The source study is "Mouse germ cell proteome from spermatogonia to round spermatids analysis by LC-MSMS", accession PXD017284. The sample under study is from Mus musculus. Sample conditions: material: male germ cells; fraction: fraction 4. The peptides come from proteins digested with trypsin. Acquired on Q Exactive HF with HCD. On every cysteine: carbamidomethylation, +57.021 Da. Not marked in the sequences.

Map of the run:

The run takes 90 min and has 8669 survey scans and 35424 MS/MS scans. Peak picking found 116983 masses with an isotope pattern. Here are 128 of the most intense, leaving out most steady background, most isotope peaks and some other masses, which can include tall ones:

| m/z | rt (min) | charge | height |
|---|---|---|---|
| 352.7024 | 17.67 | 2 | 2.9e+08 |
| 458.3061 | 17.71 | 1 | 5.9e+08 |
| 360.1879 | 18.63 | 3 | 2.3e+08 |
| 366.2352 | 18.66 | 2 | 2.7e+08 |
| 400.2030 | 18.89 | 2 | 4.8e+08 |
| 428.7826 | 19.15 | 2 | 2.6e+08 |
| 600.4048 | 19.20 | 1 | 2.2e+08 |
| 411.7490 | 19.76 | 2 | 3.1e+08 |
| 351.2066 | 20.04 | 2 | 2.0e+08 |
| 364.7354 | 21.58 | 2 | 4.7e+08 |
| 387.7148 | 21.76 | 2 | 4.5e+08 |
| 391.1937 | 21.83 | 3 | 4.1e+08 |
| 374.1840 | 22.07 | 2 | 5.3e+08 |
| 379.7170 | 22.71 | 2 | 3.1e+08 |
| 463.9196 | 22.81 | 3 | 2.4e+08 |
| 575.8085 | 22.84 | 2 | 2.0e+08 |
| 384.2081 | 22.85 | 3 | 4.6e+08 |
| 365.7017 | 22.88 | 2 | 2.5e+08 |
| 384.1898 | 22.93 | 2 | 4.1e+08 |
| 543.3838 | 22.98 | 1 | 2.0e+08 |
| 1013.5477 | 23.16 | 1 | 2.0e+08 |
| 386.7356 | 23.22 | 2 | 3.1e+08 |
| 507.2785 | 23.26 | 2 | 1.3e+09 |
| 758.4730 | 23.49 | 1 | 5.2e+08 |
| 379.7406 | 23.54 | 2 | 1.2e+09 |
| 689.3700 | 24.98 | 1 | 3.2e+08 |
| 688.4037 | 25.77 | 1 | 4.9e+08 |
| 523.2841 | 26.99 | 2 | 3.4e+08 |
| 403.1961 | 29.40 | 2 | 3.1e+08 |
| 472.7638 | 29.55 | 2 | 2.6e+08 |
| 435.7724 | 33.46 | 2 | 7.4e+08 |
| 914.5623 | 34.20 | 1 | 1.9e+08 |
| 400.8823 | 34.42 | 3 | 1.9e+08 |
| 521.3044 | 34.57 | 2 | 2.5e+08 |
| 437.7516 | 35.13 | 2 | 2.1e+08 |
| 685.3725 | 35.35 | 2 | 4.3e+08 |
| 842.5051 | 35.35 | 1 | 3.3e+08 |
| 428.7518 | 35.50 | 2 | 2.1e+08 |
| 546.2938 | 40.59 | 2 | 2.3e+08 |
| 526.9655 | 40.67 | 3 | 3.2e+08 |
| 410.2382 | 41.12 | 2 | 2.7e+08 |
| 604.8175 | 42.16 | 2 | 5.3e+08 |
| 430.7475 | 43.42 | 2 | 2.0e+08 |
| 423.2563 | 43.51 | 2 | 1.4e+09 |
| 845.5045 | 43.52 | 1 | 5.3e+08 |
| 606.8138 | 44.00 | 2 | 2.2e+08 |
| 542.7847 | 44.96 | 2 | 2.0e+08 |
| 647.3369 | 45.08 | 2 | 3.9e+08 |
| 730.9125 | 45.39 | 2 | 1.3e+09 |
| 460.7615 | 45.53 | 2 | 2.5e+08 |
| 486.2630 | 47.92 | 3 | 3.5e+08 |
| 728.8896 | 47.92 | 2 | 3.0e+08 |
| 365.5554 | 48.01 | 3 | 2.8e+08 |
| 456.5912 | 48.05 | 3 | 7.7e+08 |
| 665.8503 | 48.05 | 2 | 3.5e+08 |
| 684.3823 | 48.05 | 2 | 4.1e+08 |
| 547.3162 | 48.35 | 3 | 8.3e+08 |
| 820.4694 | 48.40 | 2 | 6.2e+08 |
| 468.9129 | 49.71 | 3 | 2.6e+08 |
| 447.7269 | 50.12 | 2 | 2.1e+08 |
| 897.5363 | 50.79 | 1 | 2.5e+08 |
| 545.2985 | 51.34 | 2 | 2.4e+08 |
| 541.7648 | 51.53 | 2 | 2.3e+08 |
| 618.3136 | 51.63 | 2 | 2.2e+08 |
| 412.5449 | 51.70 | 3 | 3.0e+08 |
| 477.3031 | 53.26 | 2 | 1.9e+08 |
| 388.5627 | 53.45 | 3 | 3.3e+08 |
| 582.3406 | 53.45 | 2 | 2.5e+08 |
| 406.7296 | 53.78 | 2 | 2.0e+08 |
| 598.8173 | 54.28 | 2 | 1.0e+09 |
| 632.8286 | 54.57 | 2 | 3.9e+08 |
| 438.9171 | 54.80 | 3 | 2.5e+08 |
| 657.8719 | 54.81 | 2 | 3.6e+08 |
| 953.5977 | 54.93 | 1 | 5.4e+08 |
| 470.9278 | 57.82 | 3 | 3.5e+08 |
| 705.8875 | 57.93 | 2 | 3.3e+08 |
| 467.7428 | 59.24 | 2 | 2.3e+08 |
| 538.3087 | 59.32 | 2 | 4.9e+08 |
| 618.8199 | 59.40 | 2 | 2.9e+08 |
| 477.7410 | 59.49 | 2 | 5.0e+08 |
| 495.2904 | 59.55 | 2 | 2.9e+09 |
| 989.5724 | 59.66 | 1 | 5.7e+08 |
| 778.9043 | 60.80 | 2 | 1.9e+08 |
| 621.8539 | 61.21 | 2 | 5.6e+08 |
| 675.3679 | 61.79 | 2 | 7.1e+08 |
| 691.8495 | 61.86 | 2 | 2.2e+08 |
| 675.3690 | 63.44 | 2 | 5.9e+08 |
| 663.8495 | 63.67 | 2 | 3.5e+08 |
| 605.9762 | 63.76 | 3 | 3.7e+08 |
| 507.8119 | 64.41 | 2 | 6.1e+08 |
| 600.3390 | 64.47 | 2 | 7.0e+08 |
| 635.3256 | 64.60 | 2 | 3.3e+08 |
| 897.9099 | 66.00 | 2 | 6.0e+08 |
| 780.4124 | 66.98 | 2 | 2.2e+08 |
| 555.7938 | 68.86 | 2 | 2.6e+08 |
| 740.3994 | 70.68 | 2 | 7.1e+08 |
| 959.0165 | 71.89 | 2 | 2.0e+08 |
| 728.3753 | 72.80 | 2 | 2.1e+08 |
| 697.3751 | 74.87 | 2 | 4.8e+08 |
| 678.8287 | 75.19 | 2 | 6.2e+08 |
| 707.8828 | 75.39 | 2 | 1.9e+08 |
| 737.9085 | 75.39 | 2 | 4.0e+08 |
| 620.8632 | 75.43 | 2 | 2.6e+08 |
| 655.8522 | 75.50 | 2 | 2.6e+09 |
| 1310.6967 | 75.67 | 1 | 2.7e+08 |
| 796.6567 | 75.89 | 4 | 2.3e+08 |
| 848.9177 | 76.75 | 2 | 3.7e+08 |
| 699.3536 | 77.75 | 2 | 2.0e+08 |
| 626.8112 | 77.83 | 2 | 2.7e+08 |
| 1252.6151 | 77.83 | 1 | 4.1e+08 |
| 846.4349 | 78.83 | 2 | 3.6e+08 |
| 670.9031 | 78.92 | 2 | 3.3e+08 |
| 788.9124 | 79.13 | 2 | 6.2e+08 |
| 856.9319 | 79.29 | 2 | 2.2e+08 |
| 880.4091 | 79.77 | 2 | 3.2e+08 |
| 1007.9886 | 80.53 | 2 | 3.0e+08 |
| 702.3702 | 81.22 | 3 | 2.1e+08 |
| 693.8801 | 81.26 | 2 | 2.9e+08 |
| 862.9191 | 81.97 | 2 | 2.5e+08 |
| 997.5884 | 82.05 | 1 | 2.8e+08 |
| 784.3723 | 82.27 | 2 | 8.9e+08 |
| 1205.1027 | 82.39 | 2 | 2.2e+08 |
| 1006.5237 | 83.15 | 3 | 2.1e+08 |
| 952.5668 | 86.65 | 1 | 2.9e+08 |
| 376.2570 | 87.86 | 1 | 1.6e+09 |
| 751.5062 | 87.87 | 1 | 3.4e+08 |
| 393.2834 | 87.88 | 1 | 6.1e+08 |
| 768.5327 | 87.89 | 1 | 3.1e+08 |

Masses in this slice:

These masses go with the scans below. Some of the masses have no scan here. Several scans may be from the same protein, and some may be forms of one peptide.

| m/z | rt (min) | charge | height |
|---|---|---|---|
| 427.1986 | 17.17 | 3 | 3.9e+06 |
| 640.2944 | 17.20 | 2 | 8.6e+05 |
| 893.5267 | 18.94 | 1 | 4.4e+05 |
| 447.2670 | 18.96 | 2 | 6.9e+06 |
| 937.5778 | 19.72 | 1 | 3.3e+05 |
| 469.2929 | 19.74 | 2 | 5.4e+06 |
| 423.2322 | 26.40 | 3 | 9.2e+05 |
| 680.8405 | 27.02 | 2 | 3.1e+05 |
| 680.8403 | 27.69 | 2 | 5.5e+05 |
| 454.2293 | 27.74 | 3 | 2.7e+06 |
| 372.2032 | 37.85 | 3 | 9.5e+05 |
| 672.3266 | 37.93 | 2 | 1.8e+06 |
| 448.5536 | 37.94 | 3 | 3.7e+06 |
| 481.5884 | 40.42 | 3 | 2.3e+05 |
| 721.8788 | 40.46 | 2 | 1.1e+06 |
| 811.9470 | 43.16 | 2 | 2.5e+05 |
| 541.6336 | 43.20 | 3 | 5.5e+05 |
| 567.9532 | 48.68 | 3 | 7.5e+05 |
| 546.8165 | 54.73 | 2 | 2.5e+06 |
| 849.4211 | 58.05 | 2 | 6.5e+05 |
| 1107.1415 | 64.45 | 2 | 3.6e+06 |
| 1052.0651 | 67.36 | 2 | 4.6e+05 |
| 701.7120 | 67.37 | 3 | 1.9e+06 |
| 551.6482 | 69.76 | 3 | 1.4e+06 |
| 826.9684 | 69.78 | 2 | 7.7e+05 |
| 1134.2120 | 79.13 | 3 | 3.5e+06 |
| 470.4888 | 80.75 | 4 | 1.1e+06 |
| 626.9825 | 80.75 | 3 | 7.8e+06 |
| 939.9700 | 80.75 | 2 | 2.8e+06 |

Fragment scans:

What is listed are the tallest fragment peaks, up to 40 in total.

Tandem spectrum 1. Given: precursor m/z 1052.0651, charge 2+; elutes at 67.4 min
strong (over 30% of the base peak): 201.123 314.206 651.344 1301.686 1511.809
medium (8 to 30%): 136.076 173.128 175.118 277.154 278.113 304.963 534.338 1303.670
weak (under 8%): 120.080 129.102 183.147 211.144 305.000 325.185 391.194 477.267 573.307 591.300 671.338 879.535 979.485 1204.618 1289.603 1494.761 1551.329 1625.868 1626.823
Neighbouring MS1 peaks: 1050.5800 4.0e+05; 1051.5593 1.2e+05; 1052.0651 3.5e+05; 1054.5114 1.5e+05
Likeliest peptide: TVLYNPLPPKNESDVFLR isolated at M+1 - 99%
Peak identities: 175.118 y1; 534.338 y4; 979.485 y8; 1204.618 y10; 1301.686 y11; 651.344 y11++; 1511.809 y13; 1625.868 y14; 201.123 b2; 314.206 b3; 477.267 b4; 573.307 b5-H2O; 671.338 b6-NH3; 173.128 a2; 183.147 internal-PL-CO; 211.144 internal-PL; 277.154 internal-LY; 278.113 internal-YN; 325.185 internal-NPL; 391.194 internal-LYN; 120.080 Imm-F; 136.076 Imm-Y

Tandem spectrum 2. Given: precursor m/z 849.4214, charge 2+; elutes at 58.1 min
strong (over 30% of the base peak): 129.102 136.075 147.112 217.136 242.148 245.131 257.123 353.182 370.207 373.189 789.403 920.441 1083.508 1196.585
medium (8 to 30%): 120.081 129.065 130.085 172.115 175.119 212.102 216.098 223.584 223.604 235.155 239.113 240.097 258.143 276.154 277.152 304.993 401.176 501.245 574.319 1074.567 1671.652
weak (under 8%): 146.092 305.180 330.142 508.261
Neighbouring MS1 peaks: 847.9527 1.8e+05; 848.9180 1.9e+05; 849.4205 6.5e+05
Likeliest peptide: MLQQLYMSQNAIEK isolated at M+1 - 99%
Peak identities: 147.112 y1; 276.154 y2; 574.319 y5; 789.403 y7; 920.441 y8; 1083.508 y9; 1196.585 y10; 245.131 b2; 373.189 b3; 501.245 b4; 129.102 y1-H2O; 130.085 y1-NH3; 258.143 y2-H2O; 217.136 a2; 216.098 internal-SQ; 242.148 internal-LQ; 257.123 internal-QQ; 277.152 internal-LY; 330.142 internal-SQN; 370.207 internal-LQQ; 401.176 internal-SQNA; 136.075 Imm-Y

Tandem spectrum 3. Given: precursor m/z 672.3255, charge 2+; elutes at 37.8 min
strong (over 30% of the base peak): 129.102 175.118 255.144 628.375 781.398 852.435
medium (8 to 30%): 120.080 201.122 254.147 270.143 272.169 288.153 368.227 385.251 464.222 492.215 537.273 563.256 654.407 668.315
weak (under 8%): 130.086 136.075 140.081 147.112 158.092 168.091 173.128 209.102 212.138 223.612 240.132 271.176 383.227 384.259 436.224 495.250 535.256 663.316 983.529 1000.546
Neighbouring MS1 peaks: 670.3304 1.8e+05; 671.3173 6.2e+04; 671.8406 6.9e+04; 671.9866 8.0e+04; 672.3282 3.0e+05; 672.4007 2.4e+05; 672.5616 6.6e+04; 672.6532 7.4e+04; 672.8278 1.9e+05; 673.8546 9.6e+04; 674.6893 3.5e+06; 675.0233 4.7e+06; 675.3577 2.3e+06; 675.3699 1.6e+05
Likeliest peptide: [-17.0265]-QKDHALMTNFR - 99%
Peak identities: 175.118 y1; 436.224 y3; 537.273 y4; 668.315 y5; 781.398 y6; 852.435 y7; 495.250 y8++; 240.132 b2; 492.215 b4; 563.256 b5; 158.092 y1-NH3; 212.138 a2; 464.222 a4; 535.256 a5; 663.316 parent-H2O++; 120.080 Imm-F

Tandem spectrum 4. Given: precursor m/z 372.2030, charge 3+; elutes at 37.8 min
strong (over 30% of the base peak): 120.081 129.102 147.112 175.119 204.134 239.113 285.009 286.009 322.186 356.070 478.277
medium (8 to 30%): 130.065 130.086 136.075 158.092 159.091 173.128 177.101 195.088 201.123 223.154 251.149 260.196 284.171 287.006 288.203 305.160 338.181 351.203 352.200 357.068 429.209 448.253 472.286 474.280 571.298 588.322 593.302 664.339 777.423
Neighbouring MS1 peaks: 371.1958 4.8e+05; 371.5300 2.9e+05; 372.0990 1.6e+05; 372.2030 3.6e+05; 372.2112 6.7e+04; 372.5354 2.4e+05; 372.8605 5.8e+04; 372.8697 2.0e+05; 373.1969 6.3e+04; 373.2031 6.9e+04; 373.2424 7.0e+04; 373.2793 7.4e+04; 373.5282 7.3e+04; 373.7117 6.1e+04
Likeliest peptide: VTHIADGVFR - 99%
Peak identities: 175.119 y1; 322.186 y2; 478.277 y4; 593.302 y5; 664.339 y6; 777.423 y7; 201.123 b2; 338.181 b3; 158.092 y1-NH3; 305.160 y2-NH3; 173.128 a2; 352.200 internal-THI; 120.081 Imm-F

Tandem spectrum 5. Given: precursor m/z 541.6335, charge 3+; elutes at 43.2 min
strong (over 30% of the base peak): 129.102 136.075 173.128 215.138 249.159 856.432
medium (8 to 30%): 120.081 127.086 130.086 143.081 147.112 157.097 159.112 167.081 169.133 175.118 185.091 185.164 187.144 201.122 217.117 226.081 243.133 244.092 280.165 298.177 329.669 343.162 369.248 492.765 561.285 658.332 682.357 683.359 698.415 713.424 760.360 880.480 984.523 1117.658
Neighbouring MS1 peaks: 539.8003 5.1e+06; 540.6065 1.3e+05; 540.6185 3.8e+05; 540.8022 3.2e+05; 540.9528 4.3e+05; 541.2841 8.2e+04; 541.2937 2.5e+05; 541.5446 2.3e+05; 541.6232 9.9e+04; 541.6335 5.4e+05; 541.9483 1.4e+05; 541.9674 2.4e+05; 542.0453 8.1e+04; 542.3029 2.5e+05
Likeliest peptide: LEPSLVKPTPGMTPR - 90%
Peak identities: 175.118 y1; 561.285 y5; 658.332 y6; 329.669 y6++; 856.432 y8; 984.523 y9; 492.765 y9++; 243.133 b2; 215.138 a2; 280.165 internal-PSL-H2O; 298.177 internal-PSL

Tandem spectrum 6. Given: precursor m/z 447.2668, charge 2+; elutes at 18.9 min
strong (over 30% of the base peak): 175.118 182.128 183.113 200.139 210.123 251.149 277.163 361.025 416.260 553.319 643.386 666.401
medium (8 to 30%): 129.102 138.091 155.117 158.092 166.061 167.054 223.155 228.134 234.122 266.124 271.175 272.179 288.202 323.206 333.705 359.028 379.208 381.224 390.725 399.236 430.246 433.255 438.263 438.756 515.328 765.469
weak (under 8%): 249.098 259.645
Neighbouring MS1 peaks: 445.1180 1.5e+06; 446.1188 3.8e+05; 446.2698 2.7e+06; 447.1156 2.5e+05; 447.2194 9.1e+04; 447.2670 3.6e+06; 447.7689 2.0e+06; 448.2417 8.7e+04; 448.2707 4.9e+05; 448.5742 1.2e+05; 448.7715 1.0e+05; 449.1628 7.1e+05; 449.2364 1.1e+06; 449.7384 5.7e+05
Likeliest peptide: QVLHQLR - 98%
Peak identities: 175.118 y1; 288.202 y2; 416.260 y3; 553.319 y4; 277.163 y4++; 666.401 y5; 333.705 y5++; 765.469 y6; 228.134 b2; 158.092 y1-NH3; 271.175 y2-NH3; 399.236 y3-NH3; 210.123 b2-H2O; 323.206 b3-H2O; 200.139 a2; 438.263 parent-H2O++; 438.756 parent-NH3++; 223.155 internal-LH-CO; 251.149 internal-LH; 266.124 internal-HQ; 379.208 internal-LHQ

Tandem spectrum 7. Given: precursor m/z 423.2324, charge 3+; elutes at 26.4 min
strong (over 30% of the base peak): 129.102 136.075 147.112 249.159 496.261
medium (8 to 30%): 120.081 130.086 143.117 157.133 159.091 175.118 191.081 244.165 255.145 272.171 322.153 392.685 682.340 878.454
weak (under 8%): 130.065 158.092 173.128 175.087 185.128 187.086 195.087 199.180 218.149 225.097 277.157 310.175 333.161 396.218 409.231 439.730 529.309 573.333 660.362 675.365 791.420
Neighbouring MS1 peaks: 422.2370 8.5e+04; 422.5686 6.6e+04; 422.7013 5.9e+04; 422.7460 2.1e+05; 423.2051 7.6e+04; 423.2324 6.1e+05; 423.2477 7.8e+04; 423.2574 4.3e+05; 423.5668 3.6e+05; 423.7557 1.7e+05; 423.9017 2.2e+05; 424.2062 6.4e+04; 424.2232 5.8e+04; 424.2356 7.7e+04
Likeliest peptide: YILSSGKDSVAK - 90%
Peak identities: 147.112 y1; 218.149 y2; 791.420 y8; 396.218 y8++; 878.454 y9; 439.730 y9++; 277.157 b2; 129.102 y1-H2O; 130.086 y1-NH3; 249.159 a2; 136.075 Imm-Y

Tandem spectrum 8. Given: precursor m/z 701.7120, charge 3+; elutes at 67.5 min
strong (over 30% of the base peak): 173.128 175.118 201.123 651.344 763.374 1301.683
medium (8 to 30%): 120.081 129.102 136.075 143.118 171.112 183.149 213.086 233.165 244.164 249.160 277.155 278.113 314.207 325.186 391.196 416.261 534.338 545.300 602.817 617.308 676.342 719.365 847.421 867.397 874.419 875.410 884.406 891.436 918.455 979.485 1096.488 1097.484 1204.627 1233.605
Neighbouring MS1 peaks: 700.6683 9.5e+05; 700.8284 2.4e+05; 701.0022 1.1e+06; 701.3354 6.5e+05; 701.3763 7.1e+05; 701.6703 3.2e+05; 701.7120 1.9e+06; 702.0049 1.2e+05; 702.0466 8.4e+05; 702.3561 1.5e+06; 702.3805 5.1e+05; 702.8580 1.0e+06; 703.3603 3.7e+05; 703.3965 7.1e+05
Likeliest peptide: TVLYNPLPPKNESDVFLR isolated at M+1 - 90%
Peak identities: 175.118 y1; 534.338 y4; 325.186 y5++; 979.485 y8; 1204.627 y10; 602.817 y10++; 1301.683 y11; 651.344 y11++; 201.123 b2; 314.207 b3; 719.365 y6-NH3; 847.421 y7-H2O; 173.128 a2; 249.160 internal-LY-CO; 277.155 internal-LY; 278.113 internal-YN; 391.196 internal-LYN; 120.081 Imm-F; 136.075 Imm-Y

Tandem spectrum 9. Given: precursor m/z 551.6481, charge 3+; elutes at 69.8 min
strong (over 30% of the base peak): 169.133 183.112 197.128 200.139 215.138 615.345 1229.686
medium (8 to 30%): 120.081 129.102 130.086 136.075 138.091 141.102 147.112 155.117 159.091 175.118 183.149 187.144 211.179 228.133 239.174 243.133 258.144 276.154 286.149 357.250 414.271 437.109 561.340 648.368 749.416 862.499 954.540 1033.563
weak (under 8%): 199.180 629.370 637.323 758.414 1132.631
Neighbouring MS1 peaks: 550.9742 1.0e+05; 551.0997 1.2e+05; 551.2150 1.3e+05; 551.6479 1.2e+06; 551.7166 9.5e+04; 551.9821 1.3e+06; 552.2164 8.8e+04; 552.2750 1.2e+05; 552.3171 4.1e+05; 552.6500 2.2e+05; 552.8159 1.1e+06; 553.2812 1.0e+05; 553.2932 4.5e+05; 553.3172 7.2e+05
Likeliest peptide: NLPVPVYLRPLDEK - 90%
Peak identities: 147.112 y1; 276.154 y2; 1033.563 y8; 1132.631 y9; 1229.686 y10; 615.345 y10++; 228.133 b2; 129.102 y1-H2O; 130.086 y1-NH3; 258.144 y2-H2O; 200.139 a2; 136.075 Imm-Y

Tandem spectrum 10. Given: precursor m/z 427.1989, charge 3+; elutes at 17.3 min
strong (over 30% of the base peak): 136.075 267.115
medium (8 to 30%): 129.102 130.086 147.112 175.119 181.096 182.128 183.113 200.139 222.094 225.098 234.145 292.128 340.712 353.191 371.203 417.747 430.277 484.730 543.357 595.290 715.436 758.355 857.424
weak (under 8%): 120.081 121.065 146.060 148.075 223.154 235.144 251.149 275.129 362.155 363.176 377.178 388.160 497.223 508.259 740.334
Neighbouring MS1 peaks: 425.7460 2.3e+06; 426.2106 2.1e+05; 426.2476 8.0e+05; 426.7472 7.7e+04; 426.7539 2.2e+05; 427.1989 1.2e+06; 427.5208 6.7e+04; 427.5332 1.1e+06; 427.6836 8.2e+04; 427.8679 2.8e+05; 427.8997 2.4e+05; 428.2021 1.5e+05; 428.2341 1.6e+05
Likeliest peptide: MYQVYSHHSK - 99%
Peak identities: 147.112 y1; 234.145 y2; 371.203 y3; 508.259 y4; 595.290 y5; 758.355 y6; 857.424 y7; 129.102 y1-H2O; 130.086 y1-NH3; 353.191 y3-H2O; 740.334 y6-H2O; 484.730 y8-NH3++; 267.115 a2; 225.098 internal-SH; 292.128 internal-YQ; 362.155 internal-SHH; 388.160 internal-YSH; 136.075 Imm-Y

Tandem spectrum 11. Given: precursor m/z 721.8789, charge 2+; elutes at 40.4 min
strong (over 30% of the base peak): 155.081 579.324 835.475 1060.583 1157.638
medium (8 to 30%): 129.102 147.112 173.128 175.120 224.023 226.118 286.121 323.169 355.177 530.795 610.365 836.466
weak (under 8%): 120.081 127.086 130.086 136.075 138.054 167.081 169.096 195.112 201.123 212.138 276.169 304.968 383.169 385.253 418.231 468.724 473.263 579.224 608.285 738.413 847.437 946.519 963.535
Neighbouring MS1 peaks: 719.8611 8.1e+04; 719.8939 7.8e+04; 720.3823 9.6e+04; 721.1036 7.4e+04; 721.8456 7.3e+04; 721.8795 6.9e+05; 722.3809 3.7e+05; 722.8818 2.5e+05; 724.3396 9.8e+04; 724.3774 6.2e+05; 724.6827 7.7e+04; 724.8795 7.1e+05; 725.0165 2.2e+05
Likeliest peptide: PGMPPQPQGPAPLR - 99%
Peak identities: 175.120 y1; 385.253 y3; 610.365 y6; 738.413 y7; 835.475 y8; 963.535 y9; 1060.583 y10; 530.795 y10++; 1157.638 y11; 579.324 y11++; 155.081 b2; 286.121 b3; 383.169 b4; 608.285 b6; 127.086 a2; 355.177 a4; 169.096 internal-PA; 195.112 internal-PP; 226.118 internal-PQ; 323.169 internal-PPQ

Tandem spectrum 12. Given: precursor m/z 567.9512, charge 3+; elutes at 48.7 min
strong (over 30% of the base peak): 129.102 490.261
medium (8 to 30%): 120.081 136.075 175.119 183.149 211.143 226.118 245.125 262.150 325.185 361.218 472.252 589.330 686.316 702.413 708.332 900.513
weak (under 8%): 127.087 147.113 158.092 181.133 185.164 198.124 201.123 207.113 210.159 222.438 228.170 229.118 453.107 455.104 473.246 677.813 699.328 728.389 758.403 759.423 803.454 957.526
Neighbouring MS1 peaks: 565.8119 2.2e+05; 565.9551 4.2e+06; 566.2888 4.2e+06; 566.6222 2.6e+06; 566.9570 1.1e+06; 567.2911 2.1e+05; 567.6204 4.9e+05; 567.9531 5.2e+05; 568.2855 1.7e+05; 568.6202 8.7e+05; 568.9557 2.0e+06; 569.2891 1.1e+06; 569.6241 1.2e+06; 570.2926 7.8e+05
Likeliest peptide: no reliable match

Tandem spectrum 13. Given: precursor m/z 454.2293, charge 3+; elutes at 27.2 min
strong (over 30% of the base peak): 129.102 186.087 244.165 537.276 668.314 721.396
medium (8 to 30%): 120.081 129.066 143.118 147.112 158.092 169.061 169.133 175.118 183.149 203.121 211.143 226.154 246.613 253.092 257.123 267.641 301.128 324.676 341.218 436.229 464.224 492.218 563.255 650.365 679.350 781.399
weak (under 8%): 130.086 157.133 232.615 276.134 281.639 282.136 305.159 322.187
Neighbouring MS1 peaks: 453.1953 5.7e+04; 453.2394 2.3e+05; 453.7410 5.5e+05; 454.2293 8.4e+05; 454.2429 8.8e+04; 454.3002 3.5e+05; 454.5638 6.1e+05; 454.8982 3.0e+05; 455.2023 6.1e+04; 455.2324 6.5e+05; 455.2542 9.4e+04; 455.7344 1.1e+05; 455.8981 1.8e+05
Compared with scan 3, the neutral mass is about 17.03 Da heavier. Shared peaks include that scan's y1, y3, y4, y5 and y6.
Likeliest peptide: QKDHALMTNFR - 99%
Peak identities: 175.118 y1; 322.187 y2; 436.229 y3; 537.276 y4; 668.314 y5; 781.399 y6; 158.092 y1-NH3; 305.159 y2-NH3; 120.081 b2-H2O++; 492.218 b4-NH3; 246.613 b4-NH3++; 563.255 b5-NH3; 281.639 b5-H2O++

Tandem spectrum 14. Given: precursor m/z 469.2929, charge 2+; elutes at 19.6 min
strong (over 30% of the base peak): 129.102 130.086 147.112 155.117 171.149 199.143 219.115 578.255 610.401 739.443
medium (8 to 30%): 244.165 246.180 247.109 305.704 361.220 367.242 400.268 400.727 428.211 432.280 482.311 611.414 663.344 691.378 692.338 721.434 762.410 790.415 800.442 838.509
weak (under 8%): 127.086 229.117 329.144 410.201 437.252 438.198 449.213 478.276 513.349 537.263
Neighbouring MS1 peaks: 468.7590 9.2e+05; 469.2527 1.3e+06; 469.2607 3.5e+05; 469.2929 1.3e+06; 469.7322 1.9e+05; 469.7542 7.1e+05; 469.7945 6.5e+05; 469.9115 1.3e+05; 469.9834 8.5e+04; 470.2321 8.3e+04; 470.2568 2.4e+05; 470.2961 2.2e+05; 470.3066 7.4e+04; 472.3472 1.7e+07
Likeliest peptide: VVEPIRPK - 99%
Peak identities: 147.112 y1; 244.165 y2; 400.268 y3; 513.349 y4; 610.401 y5; 305.704 y5++; 739.443 y6; 838.509 y7; 199.143 b2; 129.102 y1-H2O; 130.086 y1-NH3; 721.434 y6-H2O; 361.220 y6-H2O++; 171.149 a2; 229.117 internal-VE; 367.242 internal-PIR

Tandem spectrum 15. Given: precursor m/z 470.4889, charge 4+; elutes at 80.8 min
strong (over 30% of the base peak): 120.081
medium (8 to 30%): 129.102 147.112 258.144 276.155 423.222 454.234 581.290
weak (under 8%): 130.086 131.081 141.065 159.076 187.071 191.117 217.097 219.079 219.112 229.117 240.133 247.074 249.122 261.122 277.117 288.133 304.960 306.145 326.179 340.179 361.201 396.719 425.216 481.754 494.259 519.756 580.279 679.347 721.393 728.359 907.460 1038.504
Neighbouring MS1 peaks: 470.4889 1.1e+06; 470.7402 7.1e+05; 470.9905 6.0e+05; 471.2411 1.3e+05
Likeliest peptide: ADKQHVLDMLFSAFEK - 99%
Peak identities: 147.112 y1; 276.155 y2; 423.222 y3; 494.259 y4; 581.290 y5; 728.359 y6; 187.071 b2; 580.279 b5; 679.347 b6; 340.179 b6++; 396.719 b7++; 907.460 b8; 454.234 b8++; 1038.504 b9; 519.756 b9++; 129.102 y1-H2O; 130.086 y1-NH3; 258.144 y2-H2O; 425.216 b4-H2O; 159.076 a2; 191.117 internal-AF-CO; 219.079 internal-DM-CO; 219.112 internal-AF; 229.117 internal-LD; 247.074 internal-DM; 249.122 internal-FE-CO; 277.117 internal-FE; 288.133 internal-FSA-H2O; 306.145 internal-FSA; 120.081 Imm-F

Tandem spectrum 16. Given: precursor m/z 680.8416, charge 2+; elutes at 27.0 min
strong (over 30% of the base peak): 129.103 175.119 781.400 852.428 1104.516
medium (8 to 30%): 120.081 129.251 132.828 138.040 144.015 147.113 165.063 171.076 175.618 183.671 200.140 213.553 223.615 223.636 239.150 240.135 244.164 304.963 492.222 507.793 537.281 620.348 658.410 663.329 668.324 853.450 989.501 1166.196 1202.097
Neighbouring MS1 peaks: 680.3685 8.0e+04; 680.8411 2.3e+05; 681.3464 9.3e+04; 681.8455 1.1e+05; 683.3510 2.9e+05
The same neutral mass as scan 13, in a different charge state and at about the same time. The peaks in common include scan 13's y1, y4, y5 and y6.
Likeliest peptide: QKDHALMTNFR - 99%
Peak identities: 175.119 y1; 537.281 y4; 668.324 y5; 781.400 y6; 852.428 y7; 989.501 y8; 1104.516 y9; 239.150 b2-H2O; 240.135 b2-NH3; 492.222 b4-NH3; 120.081 Imm-F

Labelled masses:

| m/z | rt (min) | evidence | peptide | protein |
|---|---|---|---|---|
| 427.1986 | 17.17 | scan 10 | MYQVYSHHSK | Syce2 |
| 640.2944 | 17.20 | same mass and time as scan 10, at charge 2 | MYQVYSHHSK | Syce2 |
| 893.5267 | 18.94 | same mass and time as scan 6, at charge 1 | QVLHQLR | Zw10 (or a close relative) |
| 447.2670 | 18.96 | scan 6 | QVLHQLR | Zw10 (or a close relative) |
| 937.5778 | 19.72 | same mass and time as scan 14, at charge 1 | VVEPIRPK | Ado |
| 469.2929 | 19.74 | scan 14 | VVEPIRPK | Ado |
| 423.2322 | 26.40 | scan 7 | YILSSGKDSVAK | Cstf1 |
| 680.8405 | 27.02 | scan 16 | QKDHALMTNFR | Syce2 |
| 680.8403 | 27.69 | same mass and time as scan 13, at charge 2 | QKDHALMTNFR | Syce2 |
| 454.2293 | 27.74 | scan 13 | QKDHALMTNFR | Syce2 |
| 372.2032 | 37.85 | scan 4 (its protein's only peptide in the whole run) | VTHIADGVFR | Lrig2 (rests on one peptide) |
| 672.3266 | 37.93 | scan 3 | [-17.0265]-QKDHALMTNFR | Syce2 |
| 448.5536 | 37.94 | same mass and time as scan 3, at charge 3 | [-17.0265]-QKDHALMTNFR | Syce2 |
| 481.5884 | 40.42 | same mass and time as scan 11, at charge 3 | PGMPPQPQGPAPLR | Zfr |
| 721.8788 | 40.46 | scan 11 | PGMPPQPQGPAPLR | Zfr |
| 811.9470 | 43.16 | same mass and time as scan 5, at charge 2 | LEPSLVKPTPGMTPR | Cdca8 |
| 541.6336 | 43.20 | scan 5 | LEPSLVKPTPGMTPR | Cdca8 |
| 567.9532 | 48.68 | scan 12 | not assigned | - |
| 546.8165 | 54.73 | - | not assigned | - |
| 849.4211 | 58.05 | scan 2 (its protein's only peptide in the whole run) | MLQQLYMSQNAIEK isolated at M+1 | Lrig2 (rests on one peptide) |
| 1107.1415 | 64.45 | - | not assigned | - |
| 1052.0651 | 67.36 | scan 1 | TVLYNPLPPKNESDVFLR isolated at M+1 | Utp4 |
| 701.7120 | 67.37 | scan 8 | TVLYNPLPPKNESDVFLR isolated at M+1 | Utp4 |
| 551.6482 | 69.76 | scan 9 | NLPVPVYLRPLDEK | Spag9 |
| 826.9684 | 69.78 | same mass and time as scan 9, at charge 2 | NLPVPVYLRPLDEK | Spag9 |
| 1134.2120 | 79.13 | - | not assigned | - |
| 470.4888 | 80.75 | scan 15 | ADKQHVLDMLFSAFEK | Gtf2f2 |
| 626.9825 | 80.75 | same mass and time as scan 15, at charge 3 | ADKQHVLDMLFSAFEK | Gtf2f2 |
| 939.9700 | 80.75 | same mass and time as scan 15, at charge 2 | ADKQHVLDMLFSAFEK | Gtf2f2 |

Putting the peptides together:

- Scans 2 and 4: 2 peptides of Leucine-rich repeats and immunoglobulin-like domains protein 2 (Lrig2, Q52KR2). These scans cover residues 287-300 and 346-355 of its 1054 residues.
- Scans 3, 10, 13 and 16: 2 peptides of Synaptonemal complex central element protein 2 (Syce2, Q505B8). These scans cover residues 78-88 and 106-115 of its 171 residues.